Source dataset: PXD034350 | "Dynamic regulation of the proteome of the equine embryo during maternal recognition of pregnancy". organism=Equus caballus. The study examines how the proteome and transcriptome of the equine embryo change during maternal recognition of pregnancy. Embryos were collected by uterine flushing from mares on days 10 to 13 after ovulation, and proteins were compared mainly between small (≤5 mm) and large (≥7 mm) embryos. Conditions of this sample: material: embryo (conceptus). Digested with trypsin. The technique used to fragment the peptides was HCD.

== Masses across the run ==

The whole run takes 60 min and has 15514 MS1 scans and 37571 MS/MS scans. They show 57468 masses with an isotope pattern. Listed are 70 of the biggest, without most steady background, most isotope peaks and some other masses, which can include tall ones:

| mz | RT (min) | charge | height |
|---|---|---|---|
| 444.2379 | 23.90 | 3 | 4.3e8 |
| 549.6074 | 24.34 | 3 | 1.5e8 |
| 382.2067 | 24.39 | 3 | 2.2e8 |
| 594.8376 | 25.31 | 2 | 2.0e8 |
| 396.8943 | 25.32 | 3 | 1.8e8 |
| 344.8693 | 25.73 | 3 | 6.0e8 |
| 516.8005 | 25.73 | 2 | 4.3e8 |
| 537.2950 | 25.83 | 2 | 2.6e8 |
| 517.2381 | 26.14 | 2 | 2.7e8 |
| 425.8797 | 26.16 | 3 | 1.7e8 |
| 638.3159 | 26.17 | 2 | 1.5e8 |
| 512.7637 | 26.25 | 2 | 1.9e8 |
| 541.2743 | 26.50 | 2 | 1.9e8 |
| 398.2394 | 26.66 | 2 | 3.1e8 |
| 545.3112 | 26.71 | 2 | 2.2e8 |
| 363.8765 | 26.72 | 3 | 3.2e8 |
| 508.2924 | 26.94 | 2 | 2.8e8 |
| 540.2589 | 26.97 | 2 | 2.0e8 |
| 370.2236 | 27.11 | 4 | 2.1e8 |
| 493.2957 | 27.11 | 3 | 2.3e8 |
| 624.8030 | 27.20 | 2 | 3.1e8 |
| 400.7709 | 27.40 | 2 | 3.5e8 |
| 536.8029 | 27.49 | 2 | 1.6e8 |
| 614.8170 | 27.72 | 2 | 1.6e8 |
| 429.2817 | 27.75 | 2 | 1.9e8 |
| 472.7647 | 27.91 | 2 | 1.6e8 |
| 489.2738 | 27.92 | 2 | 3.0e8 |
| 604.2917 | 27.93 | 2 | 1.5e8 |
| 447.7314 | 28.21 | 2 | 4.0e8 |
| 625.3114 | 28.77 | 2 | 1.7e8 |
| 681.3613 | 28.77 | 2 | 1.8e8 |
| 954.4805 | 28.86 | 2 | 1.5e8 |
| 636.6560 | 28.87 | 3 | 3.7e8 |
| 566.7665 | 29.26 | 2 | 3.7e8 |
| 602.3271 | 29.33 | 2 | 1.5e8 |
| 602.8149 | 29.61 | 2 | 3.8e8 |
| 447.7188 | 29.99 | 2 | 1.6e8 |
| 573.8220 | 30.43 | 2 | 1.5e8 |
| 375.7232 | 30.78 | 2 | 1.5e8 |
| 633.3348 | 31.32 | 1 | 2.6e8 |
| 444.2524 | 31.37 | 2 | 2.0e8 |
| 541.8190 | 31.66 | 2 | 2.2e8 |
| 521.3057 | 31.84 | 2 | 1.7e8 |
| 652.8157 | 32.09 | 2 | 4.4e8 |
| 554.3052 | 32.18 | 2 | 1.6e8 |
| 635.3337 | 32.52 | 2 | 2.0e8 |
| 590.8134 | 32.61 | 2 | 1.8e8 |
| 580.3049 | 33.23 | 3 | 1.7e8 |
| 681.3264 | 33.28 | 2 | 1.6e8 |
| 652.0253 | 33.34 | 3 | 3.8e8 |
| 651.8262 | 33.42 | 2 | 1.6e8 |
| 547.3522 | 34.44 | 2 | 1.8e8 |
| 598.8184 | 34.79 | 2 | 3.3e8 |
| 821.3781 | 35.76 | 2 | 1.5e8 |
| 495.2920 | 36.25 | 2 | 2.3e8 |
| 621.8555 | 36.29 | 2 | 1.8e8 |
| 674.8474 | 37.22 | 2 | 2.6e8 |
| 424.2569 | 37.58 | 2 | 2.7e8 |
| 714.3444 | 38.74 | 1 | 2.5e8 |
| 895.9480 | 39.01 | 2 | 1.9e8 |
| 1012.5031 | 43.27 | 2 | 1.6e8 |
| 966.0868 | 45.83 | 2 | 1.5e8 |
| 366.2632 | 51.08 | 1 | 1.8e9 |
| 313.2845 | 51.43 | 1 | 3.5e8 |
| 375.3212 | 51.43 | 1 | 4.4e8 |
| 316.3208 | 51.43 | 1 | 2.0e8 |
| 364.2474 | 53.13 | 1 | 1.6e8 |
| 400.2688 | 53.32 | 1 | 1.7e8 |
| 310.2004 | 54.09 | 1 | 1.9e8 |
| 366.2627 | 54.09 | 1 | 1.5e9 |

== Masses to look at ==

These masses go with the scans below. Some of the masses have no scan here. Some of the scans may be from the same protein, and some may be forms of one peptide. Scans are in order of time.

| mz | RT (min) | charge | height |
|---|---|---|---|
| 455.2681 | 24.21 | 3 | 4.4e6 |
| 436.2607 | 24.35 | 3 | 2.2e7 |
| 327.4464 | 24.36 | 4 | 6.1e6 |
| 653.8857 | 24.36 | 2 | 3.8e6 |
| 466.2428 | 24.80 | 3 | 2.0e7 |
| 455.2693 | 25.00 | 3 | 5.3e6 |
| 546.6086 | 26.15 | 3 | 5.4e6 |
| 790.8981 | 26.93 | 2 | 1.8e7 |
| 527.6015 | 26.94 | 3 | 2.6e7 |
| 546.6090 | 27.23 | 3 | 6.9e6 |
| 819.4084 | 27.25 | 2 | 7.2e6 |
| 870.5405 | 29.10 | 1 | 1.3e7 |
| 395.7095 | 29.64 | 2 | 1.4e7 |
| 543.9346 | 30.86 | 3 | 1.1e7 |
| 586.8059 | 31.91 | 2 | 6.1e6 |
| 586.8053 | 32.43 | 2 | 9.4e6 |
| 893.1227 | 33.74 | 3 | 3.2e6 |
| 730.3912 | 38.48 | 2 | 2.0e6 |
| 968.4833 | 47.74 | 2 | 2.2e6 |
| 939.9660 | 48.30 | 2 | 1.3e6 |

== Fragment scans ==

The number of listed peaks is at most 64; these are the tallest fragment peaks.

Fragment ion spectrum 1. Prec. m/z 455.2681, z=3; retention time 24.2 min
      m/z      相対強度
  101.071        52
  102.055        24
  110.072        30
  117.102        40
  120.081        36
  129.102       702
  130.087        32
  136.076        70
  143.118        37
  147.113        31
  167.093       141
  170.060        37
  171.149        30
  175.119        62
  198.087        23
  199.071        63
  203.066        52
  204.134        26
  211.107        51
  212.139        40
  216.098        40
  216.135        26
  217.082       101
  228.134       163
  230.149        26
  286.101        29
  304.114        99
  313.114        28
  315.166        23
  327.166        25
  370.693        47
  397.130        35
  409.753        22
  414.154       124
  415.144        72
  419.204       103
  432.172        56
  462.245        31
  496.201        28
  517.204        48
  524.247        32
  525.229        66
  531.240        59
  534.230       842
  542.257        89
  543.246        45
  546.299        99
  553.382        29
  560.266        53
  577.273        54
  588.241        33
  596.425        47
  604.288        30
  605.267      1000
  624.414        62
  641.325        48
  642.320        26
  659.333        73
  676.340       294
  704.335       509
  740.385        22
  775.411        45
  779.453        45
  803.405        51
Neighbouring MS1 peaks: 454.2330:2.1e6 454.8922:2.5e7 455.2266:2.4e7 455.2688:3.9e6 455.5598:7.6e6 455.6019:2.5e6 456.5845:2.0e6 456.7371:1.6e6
Call: RVLIAAH[Carbamidomethyl]GNSLR
Match probability: 0.25
Alternative assignments: other 0.75
From: Phosphoglycerate mutase (PGAM1, F7DQS6), if the peptide is right
Peak annotations: 546.299 (y5), 624.414 (b6), 175.119 (y1), 370.693 (y6++), 596.425 (a6), 120.081 (b2-NH3++), 110.072 (immonium H), 553.382 (b5), 740.385 (y6), 409.753 (b7++)

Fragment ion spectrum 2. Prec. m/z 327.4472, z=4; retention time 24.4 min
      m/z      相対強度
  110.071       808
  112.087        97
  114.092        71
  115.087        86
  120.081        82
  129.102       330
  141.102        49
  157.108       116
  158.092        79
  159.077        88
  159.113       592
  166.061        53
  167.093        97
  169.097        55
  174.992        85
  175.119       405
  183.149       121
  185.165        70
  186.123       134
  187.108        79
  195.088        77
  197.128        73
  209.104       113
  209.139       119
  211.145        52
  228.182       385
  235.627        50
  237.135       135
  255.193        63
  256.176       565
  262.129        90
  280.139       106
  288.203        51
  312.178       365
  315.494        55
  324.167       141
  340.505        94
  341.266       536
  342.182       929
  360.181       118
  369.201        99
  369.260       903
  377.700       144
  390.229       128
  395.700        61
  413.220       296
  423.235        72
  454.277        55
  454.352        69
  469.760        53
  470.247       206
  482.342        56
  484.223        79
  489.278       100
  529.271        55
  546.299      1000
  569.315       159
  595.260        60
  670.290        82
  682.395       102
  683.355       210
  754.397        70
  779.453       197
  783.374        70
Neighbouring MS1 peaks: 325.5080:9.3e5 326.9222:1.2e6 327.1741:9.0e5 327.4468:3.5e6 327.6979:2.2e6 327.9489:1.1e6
Call: RVLIAAHGNSLR
Match probability: 0.99
From: Phosphoglycerate mutase (PGAM1, F7DQS6)
Peak annotations: 546.299 (y5), 342.182 (y6++), 369.260 (b3), 110.071 (immonium H), 256.176 (b2), 341.266 (a3), 175.119 (y1), 228.182 (a2), 413.220 (y8++), 683.355 (y6), 377.700 (y7++), 157.108 (y1-H2O), 209.104 (int. AH), 280.139 (int. AAH), 489.278 (y4), 112.087 (immonium R-NH3), 167.093 (int. HG-CO), 120.081 (b2-NH3++), 158.092 (y1-NH3), 195.088 (int. HG), 754.397 (y7), 454.352 (a4), 482.342 (b4), 529.271 (y5-NH3), 469.760 (y9++), 288.203 (y2)

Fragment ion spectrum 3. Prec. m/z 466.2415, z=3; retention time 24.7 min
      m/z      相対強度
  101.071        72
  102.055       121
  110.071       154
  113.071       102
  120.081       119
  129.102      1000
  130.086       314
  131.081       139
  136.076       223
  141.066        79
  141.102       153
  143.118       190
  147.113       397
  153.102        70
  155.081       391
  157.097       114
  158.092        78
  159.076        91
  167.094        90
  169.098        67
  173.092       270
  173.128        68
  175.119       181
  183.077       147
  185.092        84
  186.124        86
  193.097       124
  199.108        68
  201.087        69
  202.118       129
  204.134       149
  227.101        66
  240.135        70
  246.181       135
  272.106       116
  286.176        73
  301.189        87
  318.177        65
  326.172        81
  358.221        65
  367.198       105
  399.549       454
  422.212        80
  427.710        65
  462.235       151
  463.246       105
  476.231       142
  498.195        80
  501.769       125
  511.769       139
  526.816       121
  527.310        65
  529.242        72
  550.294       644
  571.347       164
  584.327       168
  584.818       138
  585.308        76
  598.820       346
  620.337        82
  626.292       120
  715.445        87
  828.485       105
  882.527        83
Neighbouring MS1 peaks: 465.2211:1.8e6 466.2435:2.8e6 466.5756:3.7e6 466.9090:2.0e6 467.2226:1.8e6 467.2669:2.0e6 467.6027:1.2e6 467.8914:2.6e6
Call: EAPPMEK[Carbamyl]PEVVK
Match probability: 0.35
Alternative assignments: other 0.65
From: 40S ribosomal protein S15 (RPS15, A0A5F5PKB4), if the peptide is right
Peak annotations: 129.102 (y1-H2O), 550.294 (y9++), 399.549 (y10+++), 147.113 (y1), 598.820 (y10++), 130.086 (y1-NH3), 173.092 (a2), 571.347 (y5), 183.077 (b2-H2O), 246.181 (y2), 501.769 (y8++), 102.055 (a1), 626.292 (int. PPMEK[Carbamyl]), 367.198 (y9+++), 326.172 (int. PEV), 286.176 (y5++), 529.242 (int. PMEK[Carbamyl]), 201.087 (b2), 173.128 (y3++)

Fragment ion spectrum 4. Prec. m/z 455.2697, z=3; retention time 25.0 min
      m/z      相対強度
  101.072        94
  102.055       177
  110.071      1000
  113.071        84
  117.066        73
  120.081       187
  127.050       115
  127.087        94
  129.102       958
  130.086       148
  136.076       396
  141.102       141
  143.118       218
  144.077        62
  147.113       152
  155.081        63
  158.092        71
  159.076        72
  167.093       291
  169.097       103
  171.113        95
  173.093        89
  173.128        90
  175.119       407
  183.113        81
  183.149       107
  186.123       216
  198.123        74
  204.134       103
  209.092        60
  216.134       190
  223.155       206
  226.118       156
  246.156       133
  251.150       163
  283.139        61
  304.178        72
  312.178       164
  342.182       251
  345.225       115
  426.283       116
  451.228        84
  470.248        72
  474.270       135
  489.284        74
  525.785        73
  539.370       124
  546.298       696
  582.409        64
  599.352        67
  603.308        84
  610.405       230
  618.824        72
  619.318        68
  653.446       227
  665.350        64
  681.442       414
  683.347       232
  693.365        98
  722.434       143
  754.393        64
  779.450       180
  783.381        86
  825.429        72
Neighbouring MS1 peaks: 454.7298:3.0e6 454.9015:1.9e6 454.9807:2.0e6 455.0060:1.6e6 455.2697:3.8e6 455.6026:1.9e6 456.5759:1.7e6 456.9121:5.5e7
Relative to scan 2, this peptide measures about 57.03 Da heavier. Recurring here: scan 2's y1, y4, y5, y6, y6++ and y7. Shifted by that mass: scan 2's b3 to 426.283, b4 to 539.370.
Call: [Carbamidomethyl]-RVLIAAHGNSLR
Match probability: 0.60
Alternative assignments: other 0.40
From: Phosphoglycerate mutase (PGAM1, F7DQS6), if the peptide is right
Peak annotations: 110.071 (immonium H), 546.298 (y5), 681.442 (b6), 175.119 (y1), 342.182 (y6++), 683.347 (y6), 610.405 (b5), 653.446 (a6), 539.370 (b4), 426.283 (b3), 489.284 (y4), 825.429 (y8), 158.092 (y1-NH3), 582.409 (a5), 665.350 (y6-H2O), 754.393 (y7)

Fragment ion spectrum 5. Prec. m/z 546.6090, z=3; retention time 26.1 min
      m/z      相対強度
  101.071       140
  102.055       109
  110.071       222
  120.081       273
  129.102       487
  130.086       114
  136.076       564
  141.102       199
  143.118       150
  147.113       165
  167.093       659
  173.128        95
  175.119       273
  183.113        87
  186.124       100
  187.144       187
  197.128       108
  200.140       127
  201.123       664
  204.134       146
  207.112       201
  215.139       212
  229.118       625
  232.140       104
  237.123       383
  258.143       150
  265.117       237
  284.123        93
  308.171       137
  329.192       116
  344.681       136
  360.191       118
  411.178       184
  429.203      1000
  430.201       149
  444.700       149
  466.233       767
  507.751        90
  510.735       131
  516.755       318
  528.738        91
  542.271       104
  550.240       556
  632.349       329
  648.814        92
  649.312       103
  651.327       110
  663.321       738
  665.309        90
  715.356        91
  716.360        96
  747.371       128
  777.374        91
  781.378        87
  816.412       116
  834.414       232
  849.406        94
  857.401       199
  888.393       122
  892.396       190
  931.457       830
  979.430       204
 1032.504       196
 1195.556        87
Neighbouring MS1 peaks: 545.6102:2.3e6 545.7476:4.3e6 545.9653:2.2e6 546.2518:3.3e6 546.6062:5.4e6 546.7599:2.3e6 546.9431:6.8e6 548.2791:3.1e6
Call: VEITYTPSDGSQK[Carbamidomethyl]R
Match probability: 0.65
Alternative assignments: other 0.35
From: isocitrate dehydrogenase (NADP(+)) (IDH1, A0A9L0TM63), if the peptide is right
Peak annotations: 931.457 (y8), 466.233 (y8++), 201.123 (a2), 229.118 (b2), 136.076 (immonium Y), 632.349 (y5), 516.755 (y9++), 175.119 (y1), 834.414 (y7), 1032.504 (y9), 101.071 (immonium Q), 747.371 (y6), 102.055 (immonium E), 649.312 (y11++ isotope), 648.814 (y11++), 507.751 (y9-H2O++), 1195.556 (y10)

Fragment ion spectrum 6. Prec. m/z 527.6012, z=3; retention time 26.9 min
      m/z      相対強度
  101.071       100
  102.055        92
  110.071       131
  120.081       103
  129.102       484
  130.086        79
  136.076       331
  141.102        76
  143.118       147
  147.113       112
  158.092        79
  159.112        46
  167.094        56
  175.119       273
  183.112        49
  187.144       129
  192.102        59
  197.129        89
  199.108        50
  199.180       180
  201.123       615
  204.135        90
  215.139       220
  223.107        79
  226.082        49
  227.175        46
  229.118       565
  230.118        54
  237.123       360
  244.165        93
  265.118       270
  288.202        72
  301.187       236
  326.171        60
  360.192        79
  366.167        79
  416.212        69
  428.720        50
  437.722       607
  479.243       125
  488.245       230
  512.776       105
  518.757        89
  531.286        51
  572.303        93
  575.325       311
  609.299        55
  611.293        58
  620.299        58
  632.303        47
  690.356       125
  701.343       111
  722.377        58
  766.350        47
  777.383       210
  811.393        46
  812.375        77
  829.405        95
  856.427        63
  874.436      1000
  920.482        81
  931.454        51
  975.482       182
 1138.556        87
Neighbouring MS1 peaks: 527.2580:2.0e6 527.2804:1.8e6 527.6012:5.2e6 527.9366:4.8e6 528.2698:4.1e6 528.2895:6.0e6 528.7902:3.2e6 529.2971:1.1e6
Call: VEITYTPSDGSQKR
Match probability: 0.99
From: isocitrate dehydrogenase (NADP(+)) (IDH1, A0A9L0TM63)
Peak annotations: 874.436 (y8), 201.123 (a2), 437.722 (y8++), 229.118 (b2), 237.123 (int. TY-CO), 136.076 (immonium Y), 575.325 (y5), 175.119 (y1), 265.118 (int. TY), 488.245 (y9++), 215.139 (int. IT), 777.383 (y7), 975.482 (y9), 187.144 (int. IT-CO), 479.243 (y9-H2O++), 690.356 (y6), 101.071 (immonium Q), 102.055 (immonium E), 197.129 (int. IT-H2O), 1138.556 (y10), 158.092 (y1-NH3), 366.167 (int. TYT), 856.427 (y8-H2O), 620.299 (y11++), 611.293 (y11-H2O++), 428.720 (y8-H2O++), 199.108 (int. TP)

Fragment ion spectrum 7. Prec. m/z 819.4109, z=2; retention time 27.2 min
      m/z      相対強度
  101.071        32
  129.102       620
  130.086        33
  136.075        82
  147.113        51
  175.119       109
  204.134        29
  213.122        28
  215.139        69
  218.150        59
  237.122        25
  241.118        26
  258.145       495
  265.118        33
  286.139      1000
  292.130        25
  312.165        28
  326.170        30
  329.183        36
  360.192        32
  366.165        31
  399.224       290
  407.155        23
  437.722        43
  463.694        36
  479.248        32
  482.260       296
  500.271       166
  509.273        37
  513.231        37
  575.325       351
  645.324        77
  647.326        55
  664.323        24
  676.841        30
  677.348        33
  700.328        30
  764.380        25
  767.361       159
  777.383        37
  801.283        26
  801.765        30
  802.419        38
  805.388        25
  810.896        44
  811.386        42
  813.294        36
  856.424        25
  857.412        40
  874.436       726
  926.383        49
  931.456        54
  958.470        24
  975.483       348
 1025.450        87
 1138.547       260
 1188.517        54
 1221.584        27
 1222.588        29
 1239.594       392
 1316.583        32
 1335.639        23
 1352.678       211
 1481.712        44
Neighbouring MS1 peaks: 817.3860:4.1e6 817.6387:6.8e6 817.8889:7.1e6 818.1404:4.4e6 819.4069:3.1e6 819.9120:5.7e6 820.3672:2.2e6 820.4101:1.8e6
Relative to scan 6, this peptide measures about 57.03 Da heavier. The peaks in common include that scan's y1, y5, y7, y8, y8++, y9 and y10. Shifted by that mass: that scan's b2 to 286.139.
Call: [Carbamidomethyl]-VEITYTPSDGSQKR
Match probability: 0.85
Alternative assignments: other 0.15
From: isocitrate dehydrogenase (NADP(+)) (IDH1, A0A9L0TM63)
Peak annotations: 286.139 (b2), 874.436 (y8), 129.102 (a1), 258.145 (a2), 1239.594 (y11), 575.325 (y5), 975.483 (y9), 482.260 (b4-H2O), 399.224 (b3), 1138.547 (y10), 1352.678 (y12), 500.271 (b4), 175.119 (y1), 136.075 (immonium Y), 645.324 (b5-H2O), 215.139 (int. IT), 810.896 (prec-NH3++), 1481.712 (y13), 437.722 (y8++), 857.412 (y8-NH3), 777.383 (y7), 677.348 (y12++ isotope), 265.118 (int. TY), 479.248 (int. ITYT), 101.071 (immonium Q), 366.165 (int. TYT), 676.841 (y12++), 1222.588 (y11-H2O isotope), 1221.584 (y11-H2O), 856.424 (y8-H2O), 764.380 (b6), 237.122 (int. TY-CO)

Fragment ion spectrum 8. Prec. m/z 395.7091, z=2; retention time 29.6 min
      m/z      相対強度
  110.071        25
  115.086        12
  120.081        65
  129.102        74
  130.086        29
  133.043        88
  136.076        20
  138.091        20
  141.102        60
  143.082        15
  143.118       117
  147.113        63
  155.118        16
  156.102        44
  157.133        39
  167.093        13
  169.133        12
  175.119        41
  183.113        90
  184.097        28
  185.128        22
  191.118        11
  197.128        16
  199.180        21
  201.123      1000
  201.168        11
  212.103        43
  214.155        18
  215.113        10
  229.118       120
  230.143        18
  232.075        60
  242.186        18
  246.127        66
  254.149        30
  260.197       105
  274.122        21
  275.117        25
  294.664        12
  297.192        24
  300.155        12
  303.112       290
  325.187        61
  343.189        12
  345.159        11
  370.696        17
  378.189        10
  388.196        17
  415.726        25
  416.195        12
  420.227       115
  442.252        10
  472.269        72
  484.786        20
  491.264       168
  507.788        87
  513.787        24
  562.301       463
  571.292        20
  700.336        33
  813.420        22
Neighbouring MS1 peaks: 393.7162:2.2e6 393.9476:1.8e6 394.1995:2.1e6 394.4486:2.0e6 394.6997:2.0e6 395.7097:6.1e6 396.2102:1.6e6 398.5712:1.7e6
Call: DLAAC[Carbamidomethyl]IK
Match probability: 0.80
Alternative assignments: other 0.20
From: isocitrate dehydrogenase (NADP(+)) (IDH1, A0A9L0TM63), if the peptide is right
Peak annotations: 201.123 (a2), 562.301 (y5), 303.112 (int. AAC[Carbamidomethyl]), 491.264 (y4), 229.118 (b2), 420.227 (y3), 260.197 (y2), 133.043 (immonium C(cam)), 129.102 (y1-H2O), 246.127 (int. C[Carbamidomethyl]I-CO), 147.113 (y1), 232.075 (int. AC[Carbamidomethyl]), 157.133 (int. LA-CO), 130.086 (y1-NH3), 185.128 (int. LA), 274.122 (int. C[Carbamidomethyl]I), 242.186 (y2-H2O), 143.082 (int. AA), 416.195 (int. LAAC[Carbamidomethyl]), 115.086 (int. AA-CO), 300.155 (b3), 345.159 (int. AC[Carbamidomethyl]I)

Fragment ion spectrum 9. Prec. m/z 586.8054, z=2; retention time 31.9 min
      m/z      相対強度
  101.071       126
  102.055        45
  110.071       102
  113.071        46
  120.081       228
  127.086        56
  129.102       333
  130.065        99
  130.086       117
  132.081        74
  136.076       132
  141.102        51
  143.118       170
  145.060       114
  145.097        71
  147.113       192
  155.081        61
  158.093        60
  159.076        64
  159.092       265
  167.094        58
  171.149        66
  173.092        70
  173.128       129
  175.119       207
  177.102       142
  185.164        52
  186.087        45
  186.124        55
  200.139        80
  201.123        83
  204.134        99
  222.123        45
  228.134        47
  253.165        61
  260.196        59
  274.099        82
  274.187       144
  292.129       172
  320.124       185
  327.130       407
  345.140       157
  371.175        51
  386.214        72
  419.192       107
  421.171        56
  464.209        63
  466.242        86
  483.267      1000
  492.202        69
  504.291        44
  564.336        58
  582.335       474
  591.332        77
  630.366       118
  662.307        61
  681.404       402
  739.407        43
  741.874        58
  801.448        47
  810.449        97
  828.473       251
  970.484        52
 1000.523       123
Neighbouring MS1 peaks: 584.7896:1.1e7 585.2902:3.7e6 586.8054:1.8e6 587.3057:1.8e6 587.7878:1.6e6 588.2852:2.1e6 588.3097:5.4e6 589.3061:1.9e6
Call: ATD[Carbamidomethyl]FVVPGPGR
Match probability: 0.90
From: isocitrate dehydrogenase (NADP(+)) (IDH1, A0A9L0TM63)
Peak annotations: 483.267 (y5), 582.335 (y6), 327.130 (b3-H2O), 681.404 (y7), 828.473 (y8), 120.081 (immonium F), 175.119 (y1), 320.124 (int. D[Carbamidomethyl]F), 292.129 (int. D[Carbamidomethyl]F-CO), 345.140 (b3), 1000.523 (y9), 419.192 (int. D[Carbamidomethyl]FV), 466.242 (y5-NH3), 386.214 (y4), 145.097 (a2), 173.092 (b2), 155.081 (b2-H2O), 158.093 (y1-NH3), 421.171 (int. TD[Carbamidomethyl]F)

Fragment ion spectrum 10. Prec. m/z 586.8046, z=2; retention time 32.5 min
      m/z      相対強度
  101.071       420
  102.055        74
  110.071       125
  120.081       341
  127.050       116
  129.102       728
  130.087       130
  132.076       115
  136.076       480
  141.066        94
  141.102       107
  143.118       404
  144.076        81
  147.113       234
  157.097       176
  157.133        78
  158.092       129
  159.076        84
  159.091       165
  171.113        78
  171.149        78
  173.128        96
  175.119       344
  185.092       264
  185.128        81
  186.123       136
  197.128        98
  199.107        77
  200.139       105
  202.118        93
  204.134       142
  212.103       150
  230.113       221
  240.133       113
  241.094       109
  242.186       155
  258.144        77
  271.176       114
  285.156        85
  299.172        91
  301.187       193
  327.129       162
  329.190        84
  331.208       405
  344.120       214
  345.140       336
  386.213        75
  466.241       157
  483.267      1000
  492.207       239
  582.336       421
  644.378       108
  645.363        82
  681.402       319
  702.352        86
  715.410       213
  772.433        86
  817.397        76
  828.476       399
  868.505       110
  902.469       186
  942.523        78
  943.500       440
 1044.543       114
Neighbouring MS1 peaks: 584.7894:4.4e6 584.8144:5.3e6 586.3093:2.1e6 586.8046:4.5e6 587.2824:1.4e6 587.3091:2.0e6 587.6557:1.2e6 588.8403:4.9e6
The same precursor as scan 9. A modification may sit on another residue here, which would move the fragments between the two sites. Shared peaks include that scan's b3, y1, y4, y5, y6, y7 and y8.
Call: [Carbamidomethyl]-ATDFVVPGPGR
Match probability: 0.85
Alternative assignments: other 0.15
From: isocitrate dehydrogenase (NADP(+)) (IDH1, A0A9L0TM63)
Peak annotations: 483.267 (y5), 943.500 (y9), 582.336 (y6), 101.071 (a1), 828.476 (y8), 175.119 (y1), 120.081 (immonium F), 345.140 (b3), 681.402 (y7), 492.207 (b4), 230.113 (b2), 327.129 (b3-H2O), 466.241 (y5-NH3), 212.103 (b2-H2O), 158.092 (y1-NH3), 1044.543 (y10), 197.128 (int. VP), 202.118 (a2), 329.190 (y3), 386.213 (y4)

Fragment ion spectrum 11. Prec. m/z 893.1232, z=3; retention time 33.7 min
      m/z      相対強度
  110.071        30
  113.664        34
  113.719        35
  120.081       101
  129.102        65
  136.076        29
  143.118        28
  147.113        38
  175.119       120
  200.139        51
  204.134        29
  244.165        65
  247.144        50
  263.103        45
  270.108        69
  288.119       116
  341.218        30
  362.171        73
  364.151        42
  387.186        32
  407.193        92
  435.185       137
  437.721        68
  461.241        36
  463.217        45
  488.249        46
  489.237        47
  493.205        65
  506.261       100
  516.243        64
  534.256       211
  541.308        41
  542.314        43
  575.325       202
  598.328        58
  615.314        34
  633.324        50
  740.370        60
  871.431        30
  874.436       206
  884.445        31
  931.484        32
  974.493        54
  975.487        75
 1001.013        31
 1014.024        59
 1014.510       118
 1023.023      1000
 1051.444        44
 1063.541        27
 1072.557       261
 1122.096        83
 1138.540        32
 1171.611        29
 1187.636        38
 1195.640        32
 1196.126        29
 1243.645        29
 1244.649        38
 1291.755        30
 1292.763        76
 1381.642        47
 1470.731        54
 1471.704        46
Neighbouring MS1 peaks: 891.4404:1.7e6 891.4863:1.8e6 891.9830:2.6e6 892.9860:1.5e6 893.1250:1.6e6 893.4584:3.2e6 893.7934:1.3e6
Compared with scan 7, this peptide measures about 1039.54 Da heavier. Recurring here: scan 7's y1, y5, y8, y8++, y9 and y10.
Call: ATDFVVPGPGRVEITYTPSDGSQKR
Match probability: 0.90
From: isocitrate dehydrogenase (NADP(+)) (IDH1, A0A9L0TM63)
Peak annotations: 1023.023 (y19++), 1072.557 (y20++), 534.256 (b5), 874.436 (y8), 575.325 (y5), 435.185 (b4), 175.119 (y1), 1014.510 (y19-NH3++), 288.119 (b3), 120.081 (immonium F), 506.261 (a5), 407.193 (a4), 1122.096 (y21++), 975.487 (y9), 362.171 (int. DFV), 270.108 (b3-H2O), 437.721 (y8++), 516.243 (b5-H2O), 1014.024 (y19-H2O++), 974.493 (y18++), 247.144 (int. FV), 633.324 (b6), 488.249 (y9++), 263.103 (int. DF), 463.217 (int. TDFV), 364.151 (int. TDF), 461.241 (int. DFVV), 615.314 (b6-H2O), 1195.640 (y22++), 1138.540 (y10), 884.445 (b9), 136.076 (immonium Y), 1063.541 (y20-H2O++)

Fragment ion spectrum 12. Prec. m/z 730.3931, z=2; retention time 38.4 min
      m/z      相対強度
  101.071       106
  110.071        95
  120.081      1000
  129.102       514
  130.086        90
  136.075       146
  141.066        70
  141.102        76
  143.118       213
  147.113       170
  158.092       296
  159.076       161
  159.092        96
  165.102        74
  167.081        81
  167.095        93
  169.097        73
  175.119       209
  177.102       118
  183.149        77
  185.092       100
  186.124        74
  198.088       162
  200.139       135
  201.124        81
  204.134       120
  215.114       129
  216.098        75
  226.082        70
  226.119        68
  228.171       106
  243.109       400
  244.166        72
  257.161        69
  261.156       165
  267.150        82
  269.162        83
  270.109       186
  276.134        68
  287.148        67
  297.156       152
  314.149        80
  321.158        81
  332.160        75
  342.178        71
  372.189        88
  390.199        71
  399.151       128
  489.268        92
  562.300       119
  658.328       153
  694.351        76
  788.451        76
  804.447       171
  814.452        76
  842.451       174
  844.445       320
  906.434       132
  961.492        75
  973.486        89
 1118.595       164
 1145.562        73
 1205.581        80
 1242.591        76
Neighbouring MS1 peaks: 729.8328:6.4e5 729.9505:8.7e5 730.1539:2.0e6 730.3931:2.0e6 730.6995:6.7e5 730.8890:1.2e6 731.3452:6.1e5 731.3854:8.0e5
Call: unassigned

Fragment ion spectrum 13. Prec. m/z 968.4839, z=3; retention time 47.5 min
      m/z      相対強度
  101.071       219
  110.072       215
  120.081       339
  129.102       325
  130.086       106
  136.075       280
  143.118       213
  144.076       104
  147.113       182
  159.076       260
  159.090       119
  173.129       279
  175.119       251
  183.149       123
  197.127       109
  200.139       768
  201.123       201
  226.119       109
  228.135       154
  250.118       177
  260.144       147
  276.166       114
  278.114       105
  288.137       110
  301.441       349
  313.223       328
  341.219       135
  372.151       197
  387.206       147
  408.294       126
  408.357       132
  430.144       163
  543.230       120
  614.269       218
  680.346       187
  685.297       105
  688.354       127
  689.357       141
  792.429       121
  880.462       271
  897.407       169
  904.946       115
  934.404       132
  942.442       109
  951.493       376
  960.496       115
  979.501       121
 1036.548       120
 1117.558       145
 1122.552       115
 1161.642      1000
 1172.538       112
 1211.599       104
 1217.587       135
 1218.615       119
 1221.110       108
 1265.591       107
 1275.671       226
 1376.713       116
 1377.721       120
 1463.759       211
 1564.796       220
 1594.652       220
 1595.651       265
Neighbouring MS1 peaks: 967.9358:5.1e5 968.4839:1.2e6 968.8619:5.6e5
Call: HYRM[Oxidation]YQKGQETSTNPIASIFAWTR at M+2
Match probability: 0.85
Alternative assignments: other 0.15
From: isocitrate dehydrogenase (NADP(+)) (IDH1, A0A9L0TM63)
Peak annotations: 1161.642 (y10), 951.493 (y8), 120.081 (immonium F), 136.075 (immonium Y), 880.462 (y7), 175.119 (y1), 1275.671 (y11), 1564.796 (y14), 101.071 (immonium Q), 110.072 (immonium H), 1463.759 (y13), 680.346 (y5), 1377.721 (y12 isotope), 159.090 (immonium W), 1376.713 (y12), 276.166 (y2), 1211.599 (b21-H2O++)

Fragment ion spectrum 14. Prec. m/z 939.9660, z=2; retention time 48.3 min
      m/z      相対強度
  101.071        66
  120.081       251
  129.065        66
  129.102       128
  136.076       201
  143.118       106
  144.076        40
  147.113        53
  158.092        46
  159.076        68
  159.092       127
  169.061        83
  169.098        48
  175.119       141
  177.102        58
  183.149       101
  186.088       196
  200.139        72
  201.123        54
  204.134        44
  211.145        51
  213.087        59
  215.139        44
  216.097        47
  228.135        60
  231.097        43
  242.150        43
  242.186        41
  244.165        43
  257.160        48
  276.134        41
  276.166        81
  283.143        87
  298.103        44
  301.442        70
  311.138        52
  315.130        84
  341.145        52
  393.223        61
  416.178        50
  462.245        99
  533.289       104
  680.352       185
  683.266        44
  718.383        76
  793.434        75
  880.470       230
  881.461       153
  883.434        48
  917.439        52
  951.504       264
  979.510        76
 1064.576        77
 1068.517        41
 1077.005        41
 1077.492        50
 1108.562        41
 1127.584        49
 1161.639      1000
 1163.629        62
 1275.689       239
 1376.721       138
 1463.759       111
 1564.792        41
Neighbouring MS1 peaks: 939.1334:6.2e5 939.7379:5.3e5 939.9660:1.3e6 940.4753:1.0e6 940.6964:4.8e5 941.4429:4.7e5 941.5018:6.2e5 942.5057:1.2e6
Call: GQETSTNPIASIFAWTR
Match probability: 0.99
From: isocitrate dehydrogenase (NADP(+)) (IDH1, A0A9L0TM63)
Peak annotations: 1161.639 (y10), 951.504 (y8), 120.081 (immonium F), 1275.689 (y11), 880.470 (y7), 186.088 (b2), 680.352 (y5), 175.119 (y1), 1376.721 (y12), 159.092 (immonium W), 1463.759 (y13), 533.289 (y4), 183.149 (int. PI-CO), 462.245 (y3), 315.130 (b3), 169.061 (b2-NH3), 276.166 (y2), 1064.576 (y9), 793.434 (y6), 159.076 (int. AS), 101.071 (immonium Q), 213.087 (int. ET-H2O), 201.123 (int. SI), 211.145 (int. PI), 416.178 (b4), 216.097 (int. TN), 158.092 (a2), 298.103 (b3-NH3), 231.097 (int. ET)

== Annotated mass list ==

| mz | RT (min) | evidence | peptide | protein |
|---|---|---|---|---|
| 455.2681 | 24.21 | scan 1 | RVLIAAH[Carbamidomethyl]GNSLR (only a guess) | PGAM1, if the peptide is right |
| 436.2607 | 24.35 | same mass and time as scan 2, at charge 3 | RVLIAAHGNSLR | PGAM1 |
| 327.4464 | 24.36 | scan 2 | RVLIAAHGNSLR | PGAM1 |
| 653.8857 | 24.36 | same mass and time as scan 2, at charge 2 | RVLIAAHGNSLR | PGAM1 |
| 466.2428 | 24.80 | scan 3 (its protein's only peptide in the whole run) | EAPPMEK[Carbamyl]PEVVK (only a guess) | RPS15, if the peptide is right (rests on one peptide) |
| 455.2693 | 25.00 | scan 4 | [Carbamidomethyl]-RVLIAAHGNSLR (uncertain) | PGAM1, if the peptide is right |
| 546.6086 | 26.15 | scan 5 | VEITYTPSDGSQK[Carbamidomethyl]R (uncertain) | IDH1, if the peptide is right |
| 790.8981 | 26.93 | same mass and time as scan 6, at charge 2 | VEITYTPSDGSQKR | IDH1 |
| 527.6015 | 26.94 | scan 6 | VEITYTPSDGSQKR | IDH1 |
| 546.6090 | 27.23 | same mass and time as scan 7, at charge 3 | [Carbamidomethyl]-VEITYTPSDGSQKR | IDH1 |
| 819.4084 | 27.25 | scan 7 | [Carbamidomethyl]-VEITYTPSDGSQKR | IDH1 |
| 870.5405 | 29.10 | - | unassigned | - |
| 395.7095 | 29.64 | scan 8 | DLAAC[Carbamidomethyl]IK (uncertain) | IDH1, if the peptide is right |
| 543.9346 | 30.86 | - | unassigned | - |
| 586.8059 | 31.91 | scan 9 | ATD[Carbamidomethyl]FVVPGPGR | IDH1 |
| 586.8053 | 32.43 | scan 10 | [Carbamidomethyl]-ATDFVVPGPGR | IDH1 |
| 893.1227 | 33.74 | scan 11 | ATDFVVPGPGRVEITYTPSDGSQKR | IDH1 |
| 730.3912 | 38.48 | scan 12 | unassigned | - |
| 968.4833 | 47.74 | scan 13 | HYRM[Oxidation]YQKGQETSTNPIASIFAWTR at M+2 | IDH1 |
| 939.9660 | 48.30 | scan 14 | GQETSTNPIASIFAWTR | IDH1 |

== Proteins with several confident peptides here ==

- Scans 6, 7, 9, 10, 11, 13 and 14: 5 peptides of isocitrate dehydrogenase (NADP(+)) (IDH1, A0A9L0TM63). These scans cover residues 368-392 and 542-565 of its 641 residues. Scans 5 and 8 may belong here too.